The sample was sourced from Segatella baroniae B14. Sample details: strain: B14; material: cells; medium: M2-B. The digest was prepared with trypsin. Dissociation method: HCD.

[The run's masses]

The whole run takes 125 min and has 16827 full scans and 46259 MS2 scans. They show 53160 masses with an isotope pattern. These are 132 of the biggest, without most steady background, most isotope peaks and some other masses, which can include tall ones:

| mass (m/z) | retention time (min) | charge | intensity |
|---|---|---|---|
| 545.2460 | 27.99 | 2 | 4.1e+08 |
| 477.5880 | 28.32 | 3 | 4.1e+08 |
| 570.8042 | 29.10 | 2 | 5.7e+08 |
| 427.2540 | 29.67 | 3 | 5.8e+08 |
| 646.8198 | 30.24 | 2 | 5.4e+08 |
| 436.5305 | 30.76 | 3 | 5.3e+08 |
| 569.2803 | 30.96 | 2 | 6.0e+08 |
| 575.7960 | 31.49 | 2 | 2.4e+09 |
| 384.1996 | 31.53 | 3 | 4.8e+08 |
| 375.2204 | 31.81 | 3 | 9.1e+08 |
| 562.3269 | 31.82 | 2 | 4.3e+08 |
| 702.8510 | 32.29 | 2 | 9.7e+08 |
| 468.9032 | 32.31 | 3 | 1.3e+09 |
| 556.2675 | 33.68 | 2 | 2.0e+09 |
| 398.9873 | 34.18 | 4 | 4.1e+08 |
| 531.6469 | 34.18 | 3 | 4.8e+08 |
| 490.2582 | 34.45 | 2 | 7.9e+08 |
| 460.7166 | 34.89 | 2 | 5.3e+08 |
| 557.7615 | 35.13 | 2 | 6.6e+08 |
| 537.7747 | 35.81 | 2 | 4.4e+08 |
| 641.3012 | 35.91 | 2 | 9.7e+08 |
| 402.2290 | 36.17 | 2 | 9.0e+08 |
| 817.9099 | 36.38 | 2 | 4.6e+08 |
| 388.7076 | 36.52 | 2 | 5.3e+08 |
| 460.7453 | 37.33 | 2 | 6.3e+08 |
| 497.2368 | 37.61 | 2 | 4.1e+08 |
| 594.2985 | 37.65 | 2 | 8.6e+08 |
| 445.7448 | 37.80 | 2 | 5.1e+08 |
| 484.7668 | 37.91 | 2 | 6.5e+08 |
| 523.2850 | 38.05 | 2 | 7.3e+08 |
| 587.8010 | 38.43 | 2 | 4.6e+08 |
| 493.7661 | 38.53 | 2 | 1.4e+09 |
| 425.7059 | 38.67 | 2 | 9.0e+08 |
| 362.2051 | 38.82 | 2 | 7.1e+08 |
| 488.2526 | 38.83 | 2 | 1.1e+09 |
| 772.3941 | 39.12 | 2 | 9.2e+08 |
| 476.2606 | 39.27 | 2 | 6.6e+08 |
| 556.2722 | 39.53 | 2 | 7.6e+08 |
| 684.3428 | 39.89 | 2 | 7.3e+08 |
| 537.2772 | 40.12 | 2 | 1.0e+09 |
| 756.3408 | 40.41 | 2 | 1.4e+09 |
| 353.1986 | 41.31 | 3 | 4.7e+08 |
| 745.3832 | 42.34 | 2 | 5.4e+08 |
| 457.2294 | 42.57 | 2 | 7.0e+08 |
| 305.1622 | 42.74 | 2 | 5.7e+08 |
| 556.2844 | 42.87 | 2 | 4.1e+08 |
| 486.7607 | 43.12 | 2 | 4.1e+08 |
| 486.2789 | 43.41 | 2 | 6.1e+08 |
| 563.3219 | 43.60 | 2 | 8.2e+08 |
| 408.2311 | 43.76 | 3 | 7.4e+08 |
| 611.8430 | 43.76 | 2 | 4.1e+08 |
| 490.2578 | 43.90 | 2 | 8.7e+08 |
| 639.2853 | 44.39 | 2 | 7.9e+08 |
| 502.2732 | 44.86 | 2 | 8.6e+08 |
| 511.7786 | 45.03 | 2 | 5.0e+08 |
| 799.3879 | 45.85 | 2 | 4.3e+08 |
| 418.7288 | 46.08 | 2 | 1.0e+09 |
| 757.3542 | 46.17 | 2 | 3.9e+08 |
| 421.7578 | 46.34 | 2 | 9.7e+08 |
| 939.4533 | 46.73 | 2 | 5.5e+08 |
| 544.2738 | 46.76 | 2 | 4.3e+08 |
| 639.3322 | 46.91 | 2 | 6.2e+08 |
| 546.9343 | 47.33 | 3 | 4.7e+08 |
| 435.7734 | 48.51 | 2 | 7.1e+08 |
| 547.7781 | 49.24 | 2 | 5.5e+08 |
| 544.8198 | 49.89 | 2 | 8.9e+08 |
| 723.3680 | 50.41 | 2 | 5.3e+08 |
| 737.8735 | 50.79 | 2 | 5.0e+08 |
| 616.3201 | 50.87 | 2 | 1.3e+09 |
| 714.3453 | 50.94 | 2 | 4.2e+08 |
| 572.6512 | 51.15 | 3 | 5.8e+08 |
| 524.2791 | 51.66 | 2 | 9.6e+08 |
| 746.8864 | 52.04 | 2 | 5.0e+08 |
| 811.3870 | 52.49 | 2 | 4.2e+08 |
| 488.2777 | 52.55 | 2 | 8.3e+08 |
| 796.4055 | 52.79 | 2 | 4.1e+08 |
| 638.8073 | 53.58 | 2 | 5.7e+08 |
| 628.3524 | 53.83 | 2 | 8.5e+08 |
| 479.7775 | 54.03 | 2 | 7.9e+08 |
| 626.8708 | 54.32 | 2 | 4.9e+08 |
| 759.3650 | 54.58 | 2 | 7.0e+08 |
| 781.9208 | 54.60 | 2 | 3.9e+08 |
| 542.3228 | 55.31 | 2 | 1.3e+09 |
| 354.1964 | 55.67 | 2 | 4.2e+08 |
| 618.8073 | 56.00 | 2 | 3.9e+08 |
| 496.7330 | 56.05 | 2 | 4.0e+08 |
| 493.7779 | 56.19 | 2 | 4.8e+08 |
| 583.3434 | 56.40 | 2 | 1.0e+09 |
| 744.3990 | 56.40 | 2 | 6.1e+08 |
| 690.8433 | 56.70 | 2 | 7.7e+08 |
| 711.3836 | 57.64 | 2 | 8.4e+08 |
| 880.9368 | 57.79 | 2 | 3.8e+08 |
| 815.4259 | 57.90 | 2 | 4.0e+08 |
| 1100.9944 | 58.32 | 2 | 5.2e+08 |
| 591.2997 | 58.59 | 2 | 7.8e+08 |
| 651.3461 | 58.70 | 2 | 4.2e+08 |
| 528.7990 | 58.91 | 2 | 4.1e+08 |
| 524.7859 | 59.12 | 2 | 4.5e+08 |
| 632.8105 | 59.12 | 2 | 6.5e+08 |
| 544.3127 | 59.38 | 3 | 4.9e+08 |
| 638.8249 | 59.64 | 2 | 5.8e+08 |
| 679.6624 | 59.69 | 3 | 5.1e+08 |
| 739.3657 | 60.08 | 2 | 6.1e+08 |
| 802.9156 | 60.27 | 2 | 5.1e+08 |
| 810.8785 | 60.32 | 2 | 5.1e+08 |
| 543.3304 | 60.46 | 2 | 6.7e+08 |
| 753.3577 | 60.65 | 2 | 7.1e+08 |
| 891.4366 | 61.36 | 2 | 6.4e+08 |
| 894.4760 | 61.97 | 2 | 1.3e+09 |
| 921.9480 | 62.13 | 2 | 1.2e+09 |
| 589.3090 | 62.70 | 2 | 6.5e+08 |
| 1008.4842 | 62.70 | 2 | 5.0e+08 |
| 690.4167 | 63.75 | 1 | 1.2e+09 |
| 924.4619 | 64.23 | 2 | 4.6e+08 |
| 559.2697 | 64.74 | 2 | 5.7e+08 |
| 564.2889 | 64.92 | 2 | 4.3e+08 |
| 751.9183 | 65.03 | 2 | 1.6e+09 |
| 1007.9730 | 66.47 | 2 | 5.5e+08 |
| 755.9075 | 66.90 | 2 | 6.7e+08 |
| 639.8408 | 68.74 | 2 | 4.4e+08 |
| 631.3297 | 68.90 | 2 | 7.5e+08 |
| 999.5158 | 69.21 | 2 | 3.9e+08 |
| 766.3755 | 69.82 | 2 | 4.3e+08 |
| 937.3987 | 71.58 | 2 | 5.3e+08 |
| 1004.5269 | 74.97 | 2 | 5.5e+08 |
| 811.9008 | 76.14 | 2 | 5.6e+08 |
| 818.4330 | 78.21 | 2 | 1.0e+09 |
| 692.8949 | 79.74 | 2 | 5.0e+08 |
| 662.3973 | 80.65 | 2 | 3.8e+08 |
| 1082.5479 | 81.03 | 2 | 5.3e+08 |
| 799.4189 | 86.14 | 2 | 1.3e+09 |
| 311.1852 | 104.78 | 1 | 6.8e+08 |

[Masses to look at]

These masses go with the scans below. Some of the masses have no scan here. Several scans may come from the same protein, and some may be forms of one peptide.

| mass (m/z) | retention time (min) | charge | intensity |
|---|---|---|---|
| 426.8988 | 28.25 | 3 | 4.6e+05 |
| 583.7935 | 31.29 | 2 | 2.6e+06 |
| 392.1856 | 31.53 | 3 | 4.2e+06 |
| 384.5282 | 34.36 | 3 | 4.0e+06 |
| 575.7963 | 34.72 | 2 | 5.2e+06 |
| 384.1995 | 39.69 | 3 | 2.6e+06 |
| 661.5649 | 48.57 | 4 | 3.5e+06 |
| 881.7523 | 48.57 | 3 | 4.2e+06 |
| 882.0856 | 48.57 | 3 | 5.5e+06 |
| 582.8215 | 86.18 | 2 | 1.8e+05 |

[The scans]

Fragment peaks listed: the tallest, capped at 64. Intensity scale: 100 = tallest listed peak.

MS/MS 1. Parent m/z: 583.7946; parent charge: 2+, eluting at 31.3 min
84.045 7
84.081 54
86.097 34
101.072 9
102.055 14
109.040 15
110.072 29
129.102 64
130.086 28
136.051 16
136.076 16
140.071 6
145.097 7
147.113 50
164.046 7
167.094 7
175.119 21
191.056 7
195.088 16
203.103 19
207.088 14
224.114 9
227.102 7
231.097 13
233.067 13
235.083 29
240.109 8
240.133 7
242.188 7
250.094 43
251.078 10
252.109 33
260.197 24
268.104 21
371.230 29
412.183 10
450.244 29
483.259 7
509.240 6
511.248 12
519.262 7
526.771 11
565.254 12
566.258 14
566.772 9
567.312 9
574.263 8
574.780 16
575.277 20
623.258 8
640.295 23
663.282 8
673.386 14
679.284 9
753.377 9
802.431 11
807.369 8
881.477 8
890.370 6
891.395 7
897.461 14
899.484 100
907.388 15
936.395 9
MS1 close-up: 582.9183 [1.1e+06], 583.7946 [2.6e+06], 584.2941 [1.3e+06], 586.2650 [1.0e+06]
Best candidate: NH(ox)PEANVEIK
Probability: 75%
Runners-up: none of these, probability 25%
What each peak is: 147.113 -> y1 +K | 260.197 -> y2 +I | 673.386 -> y6 | 802.431 -> y7 +E | 899.484 -> y8 +P | 450.244 -> y8 2+ | 526.771 -> y9 2+ +H(ox) | 268.104 -> b2 +NH(ox) | 679.284 -> b6 | 907.388 -> b8 +VE | 129.102 -> y1-H2O | 130.086 -> y1-NH3 | 242.188 -> y2-H2O | 371.230 -> y3-H2O | 881.477 -> y8-H2O | 250.094 -> b2-H2O | 251.078 -> b2-NH3 | 890.370 -> b8-NH3 | 240.109 -> a2 | 575.277 -> prec-NH3 2+ | 227.102 -> internal-PE | 412.183 -> internal-PEAN | 511.248 -> internal-PEANV | 640.295 -> internal-PEANVE | 84.045 -> E-H2O immonium | 84.081 -> K-NH3 immonium | 86.097 -> L/I immonium | 102.055 -> E immonium | 110.072 -> H immonium

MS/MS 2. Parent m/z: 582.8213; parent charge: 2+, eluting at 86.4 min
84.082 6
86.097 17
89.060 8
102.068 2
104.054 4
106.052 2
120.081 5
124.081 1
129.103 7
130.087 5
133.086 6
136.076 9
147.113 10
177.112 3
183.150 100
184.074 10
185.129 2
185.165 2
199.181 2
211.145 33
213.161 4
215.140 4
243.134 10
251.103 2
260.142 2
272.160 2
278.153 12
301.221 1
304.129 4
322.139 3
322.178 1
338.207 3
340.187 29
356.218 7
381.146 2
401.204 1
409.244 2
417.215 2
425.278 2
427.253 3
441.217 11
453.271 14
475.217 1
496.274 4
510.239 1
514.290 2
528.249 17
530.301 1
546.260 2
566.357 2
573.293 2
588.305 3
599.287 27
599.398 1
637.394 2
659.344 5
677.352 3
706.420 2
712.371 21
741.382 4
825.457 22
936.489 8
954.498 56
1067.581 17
Best candidate: PIELIASYMK
Probability: 99%
What each peak is: 147.113 -> y1 +K | 278.153 -> y2 +M | 441.217 -> y3 +Y | 528.249 -> y4 +S | 599.287 -> y5 +A | 712.371 -> y6 +I | 825.457 -> y7 +L | 954.498 -> y8 +E | 1067.581 -> y9 +I | 211.145 -> b2 +PI | 340.187 -> b3 +E | 453.271 -> b4 +L | 566.357 -> b5 +I | 637.394 -> b6 +A | 129.103 -> y1-H2O | 130.087 -> y1-NH3 | 260.142 -> y2-H2O | 510.239 -> y4-H2O | 936.489 -> y8-H2O | 322.178 -> b3-H2O | 706.420 -> b7-H2O | 183.150 -> a2 | 425.278 -> a4 | 185.129 -> internal-IA | 215.140 -> internal-IE-CO | 243.134 -> internal-IE | 251.103 -> internal-SY | 272.160 -> internal-IAS | 304.129 -> internal-ASY-H2O | 322.139 -> internal-ASY | 338.207 -> internal-IEL-H2O | 356.218 -> internal-IEL | 427.253 -> internal-ELIA | 84.082 -> K-NH3 immonium | 86.097 -> L/I immonium | 104.054 -> M immonium | 136.076 -> Y immonium

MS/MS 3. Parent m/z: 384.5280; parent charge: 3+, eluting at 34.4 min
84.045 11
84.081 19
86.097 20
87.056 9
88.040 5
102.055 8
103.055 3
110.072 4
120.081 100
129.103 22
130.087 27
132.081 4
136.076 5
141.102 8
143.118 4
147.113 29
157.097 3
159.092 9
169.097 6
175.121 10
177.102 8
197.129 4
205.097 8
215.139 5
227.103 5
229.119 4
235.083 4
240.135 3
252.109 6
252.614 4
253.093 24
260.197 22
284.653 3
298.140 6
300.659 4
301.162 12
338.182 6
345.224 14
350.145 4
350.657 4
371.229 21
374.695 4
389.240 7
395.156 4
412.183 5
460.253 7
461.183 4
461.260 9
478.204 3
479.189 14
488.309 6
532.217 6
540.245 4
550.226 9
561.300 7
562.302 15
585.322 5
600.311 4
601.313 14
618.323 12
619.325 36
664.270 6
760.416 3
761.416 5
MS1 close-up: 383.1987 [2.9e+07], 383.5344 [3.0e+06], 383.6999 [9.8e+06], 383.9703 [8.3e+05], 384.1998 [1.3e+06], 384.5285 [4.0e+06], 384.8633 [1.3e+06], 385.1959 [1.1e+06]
Best candidate: N(deam)HPEANVEIK
Probability: 98%
What each peak is: 147.113 -> y1 +K | 260.197 -> y2 +I | 389.240 -> y3 +E | 488.309 -> y4 +V | 253.093 -> b2 +N(deam)H | 350.145 -> b3 +P | 479.189 -> b4 +E | 550.226 -> b5 +A | 664.270 -> b6 +N | 129.103 -> y1-H2O | 130.087 -> y1-NH3 | 371.229 -> y3-H2O | 585.322 -> y5-NH3 | 235.083 -> b2-H2O | 461.183 -> b4-H2O | 532.217 -> b5-H2O | 88.040 -> a1 | 298.140 -> internal-PEA | 412.183 -> internal-PEAN | 84.045 -> E-H2O immonium | 84.081 -> K-NH3 immonium | 86.097 -> L/I immonium | 87.056 -> N immonium | 102.055 -> E immonium | 110.072 -> H immonium

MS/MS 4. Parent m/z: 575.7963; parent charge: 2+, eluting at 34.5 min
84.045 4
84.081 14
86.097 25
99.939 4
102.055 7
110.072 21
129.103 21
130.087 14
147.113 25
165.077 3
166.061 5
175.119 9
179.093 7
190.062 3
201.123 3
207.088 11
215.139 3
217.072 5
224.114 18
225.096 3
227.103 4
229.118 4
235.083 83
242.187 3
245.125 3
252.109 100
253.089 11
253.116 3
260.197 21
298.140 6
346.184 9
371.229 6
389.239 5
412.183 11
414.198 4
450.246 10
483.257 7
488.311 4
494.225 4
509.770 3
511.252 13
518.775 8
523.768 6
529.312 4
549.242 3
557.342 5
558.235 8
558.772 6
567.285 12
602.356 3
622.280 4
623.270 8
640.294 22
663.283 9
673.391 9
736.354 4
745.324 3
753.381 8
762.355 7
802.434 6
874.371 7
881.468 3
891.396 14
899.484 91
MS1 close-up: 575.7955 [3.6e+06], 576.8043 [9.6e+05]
Compared with scan 3, this peptide measures about 0.98 Da lighter. Recurring here: that scan's y1, y2, y3 and y4. Shifted by that mass: that scan's b2 to 252.109, b5 to 549.242, b6 to 663.283.
Best candidate: NHPEANVEIK
Probability: 99%
What each peak is: 147.113 -> y1 +K | 260.197 -> y2 +I | 389.239 -> y3 +E | 488.311 -> y4 +V | 602.356 -> y5 +N | 673.391 -> y6 +A | 802.434 -> y7 +E | 899.484 -> y8 +P | 450.246 -> y8 2+ | 518.775 -> y9 2+ +H | 252.109 -> b2 +NH | 549.242 -> b5 +PEA | 663.283 -> b6 +N | 762.355 -> b7 +V | 891.396 -> b8 +E | 129.103 -> y1-H2O | 130.087 -> y1-NH3 | 242.187 -> y2-H2O | 371.229 -> y3-H2O | 881.468 -> y8-H2O | 509.770 -> y9-H2O 2+ | 235.083 -> b2-NH3 | 745.324 -> b7-NH3 | 874.371 -> b8-NH3 | 224.114 -> a2 | 567.285 -> prec-NH3 2+ | 201.123 -> internal-VE-CO | 227.103 -> internal-PE | 229.118 -> internal-VE | 298.140 -> internal-PEA | 412.183 -> internal-PEAN | 414.198 -> internal-EANV | 511.252 -> internal-PEANV | 640.294 -> internal-PEANVE | 84.045 -> E-H2O immonium | 84.081 -> K-NH3 immonium | 86.097 -> L/I immonium | 102.055 -> E immonium | 110.072 -> H immonium

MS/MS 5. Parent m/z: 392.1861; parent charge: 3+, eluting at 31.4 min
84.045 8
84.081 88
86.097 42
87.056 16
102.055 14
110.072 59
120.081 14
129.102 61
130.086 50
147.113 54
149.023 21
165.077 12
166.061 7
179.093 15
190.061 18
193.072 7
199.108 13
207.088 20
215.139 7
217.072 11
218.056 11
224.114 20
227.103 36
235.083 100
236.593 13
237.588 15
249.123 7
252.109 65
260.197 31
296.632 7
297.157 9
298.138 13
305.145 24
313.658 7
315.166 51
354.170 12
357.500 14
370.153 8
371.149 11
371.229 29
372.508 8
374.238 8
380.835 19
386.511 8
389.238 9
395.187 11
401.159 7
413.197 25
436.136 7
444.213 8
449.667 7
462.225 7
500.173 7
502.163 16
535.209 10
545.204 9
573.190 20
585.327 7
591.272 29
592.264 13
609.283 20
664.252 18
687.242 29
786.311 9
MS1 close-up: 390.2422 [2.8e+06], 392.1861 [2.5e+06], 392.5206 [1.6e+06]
Compared with scan 4, the neutral mass is about 23.96 Da heavier. Shared peaks include that scan's b2, y1, y2 and y3. Moved by the same mass, divided by the ion's charge: that scan's b6 to 687.242, b7 to 786.311, y8 2+ to 462.225.
Best candidate: NHPEANVEIK and an aluminium ion in place of three protons (+23.958 Da), position not fixed by the fragments
Probability: 90%
What each peak is: 147.113 -> y1 +K | 260.197 -> y2 +I | 389.238 -> y3 +E | 462.225 -> y8 2+ | 354.170 -> y9 3+ +H | 252.109 -> b2 +NH | 502.163 -> b4 +PE(al) | 687.242 -> b6 +AN | 786.311 -> b7 +V | 129.102 -> y1-H2O | 130.086 -> y1-NH3 | 371.229 -> y3-H2O | 585.327 -> y5-NH3 | 235.083 -> b2-NH3 | 449.667 -> b8-NH3 2+ | 87.056 -> a1 | 224.114 -> a2 | 386.511 -> prec-NH3 3+ | 535.209 -> internal-PE(al)ANV | 664.252 -> internal-PE(al)ANVE | 84.045 -> E-H2O immonium | 84.081 -> K-NH3 immonium | 86.097 -> L/I immonium | 102.055 -> E immonium | 110.072 -> H immonium

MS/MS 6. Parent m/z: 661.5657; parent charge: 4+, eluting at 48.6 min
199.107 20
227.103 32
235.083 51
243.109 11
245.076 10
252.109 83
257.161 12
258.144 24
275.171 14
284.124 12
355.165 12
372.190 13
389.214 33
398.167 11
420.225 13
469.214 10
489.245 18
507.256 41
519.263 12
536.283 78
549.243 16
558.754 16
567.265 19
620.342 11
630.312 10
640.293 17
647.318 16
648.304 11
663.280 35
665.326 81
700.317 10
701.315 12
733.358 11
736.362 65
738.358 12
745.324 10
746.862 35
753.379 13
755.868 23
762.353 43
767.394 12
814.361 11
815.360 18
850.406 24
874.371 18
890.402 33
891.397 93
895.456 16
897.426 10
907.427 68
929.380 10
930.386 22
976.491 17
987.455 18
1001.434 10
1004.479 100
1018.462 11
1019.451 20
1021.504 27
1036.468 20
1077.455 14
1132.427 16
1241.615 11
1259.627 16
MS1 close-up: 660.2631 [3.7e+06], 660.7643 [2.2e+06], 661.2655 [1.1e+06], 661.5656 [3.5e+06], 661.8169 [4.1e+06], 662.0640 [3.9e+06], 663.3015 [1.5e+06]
Compared with scan 4, the neutral mass is about 1492.66 Da heavier. Shared peaks include scan 4's b2, b5, b6, b7 and b8.
Best candidate: NHPEANVEIKGYASPEGNAEFNQK
Probability: 99%
What each peak is: 275.171 -> y2 +QK | 389.214 -> y3 +N | 536.283 -> y4 +F | 665.326 -> y5 +E | 736.362 -> y6 +A | 850.406 -> y7 +N | 907.427 -> y8 +G | 1036.468 -> y9 +E | 567.265 -> y10 2+ +P | 252.109 -> b2 +NH | 549.243 -> b5 +PEA | 663.280 -> b6 +N | 762.353 -> b7 +V | 891.397 -> b8 +E | 1004.479 -> b9 +I | 755.868 -> b14 2+ | 897.426 -> b17 2+ +PEG | 257.161 -> y2-H2O | 258.144 -> y2-NH3 | 372.190 -> y3-NH3 | 647.318 -> y5-H2O | 648.304 -> y5-NH3 | 890.402 -> y8-NH3 | 1018.462 -> y9-H2O | 1019.451 -> y9-NH3 | 558.754 -> y10-NH3 2+ | 235.083 -> b2-NH3 | 745.324 -> b7-NH3 | 874.371 -> b8-NH3 | 987.455 -> b9-NH3 | 746.862 -> b14-H2O 2+ | 976.491 -> a9 | 199.107 -> internal-PE-CO | 227.103 -> internal-PE | 243.109 -> internal-NQ | 284.124 -> internal-PEG | 398.167 -> internal-PEGN | 420.225 -> internal-KGYA | 640.293 -> internal-PEANVE

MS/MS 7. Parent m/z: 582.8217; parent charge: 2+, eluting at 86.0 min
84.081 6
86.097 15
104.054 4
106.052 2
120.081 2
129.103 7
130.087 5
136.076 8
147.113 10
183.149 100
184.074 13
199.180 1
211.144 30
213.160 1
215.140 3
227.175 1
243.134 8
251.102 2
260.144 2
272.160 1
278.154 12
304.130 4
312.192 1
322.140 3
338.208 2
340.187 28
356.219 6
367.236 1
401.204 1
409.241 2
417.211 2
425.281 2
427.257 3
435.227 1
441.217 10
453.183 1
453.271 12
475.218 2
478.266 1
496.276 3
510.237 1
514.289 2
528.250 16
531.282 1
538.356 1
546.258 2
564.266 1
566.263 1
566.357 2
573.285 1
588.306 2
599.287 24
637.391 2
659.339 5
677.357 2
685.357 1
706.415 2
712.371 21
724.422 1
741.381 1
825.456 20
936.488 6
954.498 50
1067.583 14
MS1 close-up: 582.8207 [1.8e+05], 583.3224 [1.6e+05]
Same precursor as scan 2 and at about the same time. Shared peaks include that scan's y2, y3, y4, y5, y6, y7, y8 and y9.
Best candidate: PIELIASYMK
Probability: 99%
What each peak is: 147.113 -> y1 +K | 278.154 -> y2 +M | 441.217 -> y3 +Y | 528.250 -> y4 +S | 599.287 -> y5 +A | 712.371 -> y6 +I | 825.456 -> y7 +L | 954.498 -> y8 +E | 1067.583 -> y9 +I | 211.144 -> b2 +PI | 340.187 -> b3 +E | 453.271 -> b4 +L | 566.357 -> b5 +I | 637.391 -> b6 +A | 724.422 -> b7 +S | 129.103 -> y1-H2O | 130.087 -> y1-NH3 | 260.144 -> y2-H2O | 510.237 -> y4-H2O | 936.488 -> y8-H2O | 706.415 -> b7-H2O | 183.149 -> a2 | 312.192 -> a3 | 199.180 -> internal-LI-CO | 215.140 -> internal-IE-CO | 227.175 -> internal-LI | 243.134 -> internal-IE | 251.102 -> internal-SY | 272.160 -> internal-IAS | 304.130 -> internal-ASY-H2O | 322.140 -> internal-ASY | 338.208 -> internal-IEL-H2O | 356.219 -> internal-IEL | 427.257 -> internal-ELIA | 435.227 -> internal-IASY | 453.183 -> internal-ASYM | 84.081 -> K-NH3 immonium | 86.097 -> L/I immonium | 104.054 -> M immonium | 136.076 -> Y immonium

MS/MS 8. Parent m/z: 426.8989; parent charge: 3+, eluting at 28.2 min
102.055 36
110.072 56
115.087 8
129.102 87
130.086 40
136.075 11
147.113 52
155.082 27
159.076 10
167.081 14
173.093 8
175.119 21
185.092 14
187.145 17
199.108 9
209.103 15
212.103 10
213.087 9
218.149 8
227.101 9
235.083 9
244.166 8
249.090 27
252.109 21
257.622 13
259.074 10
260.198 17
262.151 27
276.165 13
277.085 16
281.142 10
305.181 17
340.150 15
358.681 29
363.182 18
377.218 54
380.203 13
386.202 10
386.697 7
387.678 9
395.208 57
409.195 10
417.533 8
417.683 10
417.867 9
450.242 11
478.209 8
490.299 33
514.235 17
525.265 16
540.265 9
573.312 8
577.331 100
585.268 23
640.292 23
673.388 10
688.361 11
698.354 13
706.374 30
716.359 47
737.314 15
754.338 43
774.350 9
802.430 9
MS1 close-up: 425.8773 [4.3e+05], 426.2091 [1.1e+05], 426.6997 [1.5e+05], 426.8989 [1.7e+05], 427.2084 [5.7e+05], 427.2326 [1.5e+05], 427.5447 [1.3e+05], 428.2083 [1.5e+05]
Compared with scan 4, this peptide measures about 128.10 Da heavier. Shared peaks include that scan's y1, y2, y6, y7 and y8 2+. Shifted by that mass: scan 4's b2 to 380.203 (b3 here).
Best candidate: KNHPEANVEIK
Probability: 99%
What each peak is: 147.113 -> y1 +K | 260.198 -> y2 +I | 673.388 -> y6 | 802.430 -> y7 +E | 450.242 -> y8 2+ +P | 380.203 -> b3 +KNH | 129.102 -> y1-H2O | 130.086 -> y1-NH3 | 363.182 -> b3-NH3 | 774.350 -> b7-NH3 | 387.678 -> b7-NH3 2+ | 102.055 -> E immonium | 110.072 -> H immonium

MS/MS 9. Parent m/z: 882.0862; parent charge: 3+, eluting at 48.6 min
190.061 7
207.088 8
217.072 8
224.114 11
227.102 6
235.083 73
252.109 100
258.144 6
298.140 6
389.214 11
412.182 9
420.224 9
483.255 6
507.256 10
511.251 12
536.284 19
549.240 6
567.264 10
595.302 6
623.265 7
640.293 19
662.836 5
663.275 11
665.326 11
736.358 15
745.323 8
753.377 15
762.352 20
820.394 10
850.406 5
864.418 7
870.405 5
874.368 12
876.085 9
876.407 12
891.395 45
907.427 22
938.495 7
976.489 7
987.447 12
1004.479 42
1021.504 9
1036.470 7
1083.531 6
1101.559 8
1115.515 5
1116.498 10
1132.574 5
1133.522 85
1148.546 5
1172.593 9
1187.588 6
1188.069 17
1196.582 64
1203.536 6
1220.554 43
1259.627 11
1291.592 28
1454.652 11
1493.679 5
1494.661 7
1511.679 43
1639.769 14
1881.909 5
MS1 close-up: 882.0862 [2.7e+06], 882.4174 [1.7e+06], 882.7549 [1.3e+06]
Best candidate: NHPEANVEIKGYASPEGNAEFNQK with an M+1 precursor
Probability: 99%
What each peak is: 389.214 -> y3 +NQK | 536.284 -> y4 +F | 665.326 -> y5 +E | 736.358 -> y6 +A | 850.406 -> y7 +N | 907.427 -> y8 +G | 1036.470 -> y9 +E | 1133.522 -> y10 +P | 567.264 -> y10 2+ | 1220.554 -> y11 +S | 1291.592 -> y12 +A | 1454.652 -> y13 +Y | 1511.679 -> y14 +G | 1639.769 -> y15 +K | 820.394 -> y15 2+ | 1881.909 -> y17 +EI | 1083.531 -> y20 2+ +ANV | 1196.582 -> y22 2+ +PE | 252.109 -> b2 +NH | 549.240 -> b5 +PEA | 762.352 -> b7 +NV | 891.395 -> b8 +E | 1004.479 -> b9 +I | 1132.574 -> b10 +K | 595.302 -> b11 2+ +G | 258.144 -> y2-NH3 | 1115.515 -> y10-H2O | 1116.498 -> y10-NH3 | 1203.536 -> y11-NH3 | 1494.661 -> y14-NH3 | 1188.069 -> y22-NH3 2+ | 235.083 -> b2-NH3 | 745.323 -> b7-NH3 | 874.368 -> b8-NH3 | 987.447 -> b9-NH3 | 224.114 -> a2 | 976.489 -> a9 | 876.085 -> prec-NH3 3+ | 227.102 -> internal-PE | 298.140 -> internal-PEA | 412.182 -> internal-PEAN | 420.224 -> internal-KGYA | 511.251 -> internal-PEANV | 640.293 -> internal-PEANVE

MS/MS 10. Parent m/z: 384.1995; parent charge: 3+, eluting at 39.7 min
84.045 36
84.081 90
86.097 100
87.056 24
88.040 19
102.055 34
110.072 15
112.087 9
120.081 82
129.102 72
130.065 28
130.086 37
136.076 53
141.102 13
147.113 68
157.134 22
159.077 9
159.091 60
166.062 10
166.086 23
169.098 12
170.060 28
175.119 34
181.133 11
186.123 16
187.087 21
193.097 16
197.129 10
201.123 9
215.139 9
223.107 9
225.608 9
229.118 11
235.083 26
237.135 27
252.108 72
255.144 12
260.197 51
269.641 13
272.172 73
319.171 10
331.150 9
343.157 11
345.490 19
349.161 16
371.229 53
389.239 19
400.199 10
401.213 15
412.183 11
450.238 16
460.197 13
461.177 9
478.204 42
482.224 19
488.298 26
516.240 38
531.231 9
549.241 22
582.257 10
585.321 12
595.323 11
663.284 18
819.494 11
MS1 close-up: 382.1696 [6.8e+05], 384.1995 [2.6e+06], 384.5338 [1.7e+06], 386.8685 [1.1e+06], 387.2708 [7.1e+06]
The same neutral mass as scan 4, in a different charge state, but 5 min later. Shared peaks include that scan's b2, b5, b6, y1, y2 and y3.
Best candidate: NHPEANVEIK
Probability: 99%
What each peak is: 147.113 -> y1 +K | 260.197 -> y2 +I | 389.239 -> y3 +E | 252.108 -> b2 +NH | 349.161 -> b3 +P | 478.204 -> b4 +E | 549.241 -> b5 +A | 663.284 -> b6 +N | 129.102 -> y1-H2O | 130.086 -> y1-NH3 | 371.229 -> y3-H2O | 585.321 -> y5-NH3 | 235.083 -> b2-NH3 | 331.150 -> b3-H2O | 460.197 -> b4-H2O | 461.177 -> b4-NH3 | 531.231 -> b5-H2O | 87.056 -> a1 | 412.183 -> internal-PEAN | 84.045 -> E-H2O immonium | 84.081 -> K-NH3 immonium | 86.097 -> L/I immonium | 102.055 -> E immonium | 110.072 -> H immonium

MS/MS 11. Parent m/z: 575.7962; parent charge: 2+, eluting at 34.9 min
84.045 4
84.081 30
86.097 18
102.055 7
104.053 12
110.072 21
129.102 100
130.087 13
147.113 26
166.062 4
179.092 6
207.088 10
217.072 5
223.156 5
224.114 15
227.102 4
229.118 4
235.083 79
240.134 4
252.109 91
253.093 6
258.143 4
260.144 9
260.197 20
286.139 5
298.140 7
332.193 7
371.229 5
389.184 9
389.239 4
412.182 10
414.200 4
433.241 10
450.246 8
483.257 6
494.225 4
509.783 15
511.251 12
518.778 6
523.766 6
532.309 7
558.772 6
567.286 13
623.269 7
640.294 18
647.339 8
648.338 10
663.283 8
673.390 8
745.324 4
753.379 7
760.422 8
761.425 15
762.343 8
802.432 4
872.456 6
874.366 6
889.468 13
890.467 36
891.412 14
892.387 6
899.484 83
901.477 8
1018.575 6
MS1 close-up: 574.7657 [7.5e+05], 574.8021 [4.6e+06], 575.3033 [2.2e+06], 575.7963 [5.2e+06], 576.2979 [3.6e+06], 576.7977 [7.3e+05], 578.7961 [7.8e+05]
The same precursor as scan 4 and at about the same time. Shared peaks include that scan's y1, y2, y3, y6, y7, y8, y8 2+ and y9 2+.
Best candidate: NHPEANVEIK
Probability: 99%
What each peak is: 147.113 -> y1 +K | 260.197 -> y2 +I | 389.239 -> y3 +E | 673.390 -> y6 +ANV | 802.432 -> y7 +E | 899.484 -> y8 +P | 450.246 -> y8 2+ | 518.778 -> y9 2+ +H | 252.109 -> b2 +NH | 663.283 -> b6 | 129.102 -> y1-H2O | 130.087 -> y1-NH3 | 371.229 -> y3-H2O | 235.083 -> b2-NH3 | 745.324 -> b7-NH3 | 874.366 -> b8-NH3 | 494.225 -> b9-NH3 2+ | 224.114 -> a2 | 567.286 -> prec-NH3 2+ | 227.102 -> internal-PE | 229.118 -> internal-VE | 298.140 -> internal-PEA | 412.182 -> internal-PEAN | 414.200 -> internal-EANV | 511.251 -> internal-PEANV | 640.294 -> internal-PEANVE | 84.045 -> E-H2O immonium | 84.081 -> K-NH3 immonium | 86.097 -> L/I immonium | 102.055 -> E immonium | 110.072 -> H immonium
Probable co-eluting peptide: MKEIDVTGQK (2+, m/z 574.80): 260.144 -> b2 | 332.193 -> y3 | 389.184 -> b3 | 433.241 -> y4 | 532.309 -> y5 | 647.339 -> y6 | 760.422 -> y7 | 889.468 -> y8

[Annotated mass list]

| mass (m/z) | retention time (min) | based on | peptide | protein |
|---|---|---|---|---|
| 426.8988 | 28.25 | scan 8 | KNHPEANVEIK | Putative immunoreactive 43 kDa antigen PG32 (D8DZE1) |
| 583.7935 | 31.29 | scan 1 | NH(ox)PEANVEIK (uncertain) | Putative immunoreactive 43 kDa antigen PG32 (D8DZE1), if the peptide is right |
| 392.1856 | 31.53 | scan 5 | NHPEANVEIK with an aluminium ion in place of three protons (+23.958 Da) (unlocalised) | Putative immunoreactive 43 kDa antigen PG32 (D8DZE1) |
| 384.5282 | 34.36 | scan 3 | N(deam)HPEANVEIK | Putative immunoreactive 43 kDa antigen PG32 (D8DZE1) |
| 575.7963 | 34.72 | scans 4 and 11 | NHPEANVEIK | Putative immunoreactive 43 kDa antigen PG32 (D8DZE1) |
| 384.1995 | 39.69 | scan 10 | NHPEANVEIK | Putative immunoreactive 43 kDa antigen PG32 (D8DZE1) |
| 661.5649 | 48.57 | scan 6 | NHPEANVEIKGYASPEGNAEFNQK | Putative immunoreactive 43 kDa antigen PG32 (D8DZE1) |
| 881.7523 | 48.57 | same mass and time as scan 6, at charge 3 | NHPEANVEIKGYASPEGNAEFNQK | Putative immunoreactive 43 kDa antigen PG32 (D8DZE1) |
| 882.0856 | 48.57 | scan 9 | NHPEANVEIKGYASPEGNAEFNQK with an M+1 precursor | Putative immunoreactive 43 kDa antigen PG32 (D8DZE1) |
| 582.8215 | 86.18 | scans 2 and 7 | PIELIASYMK | Putative immunoreactive 43 kDa antigen PG32 (D8DZE1) |

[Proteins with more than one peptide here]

- Scans 2, 3, 4, 5, 6, 7, 8, 9, 10 and 11: 4 peptides of Putative immunoreactive 43 kDa antigen PG32 (PBR_2501, D8DZE1, Segatella baroniae). These scans cover residues 292-325 of its 378 residues. Scan 1 may belong here too.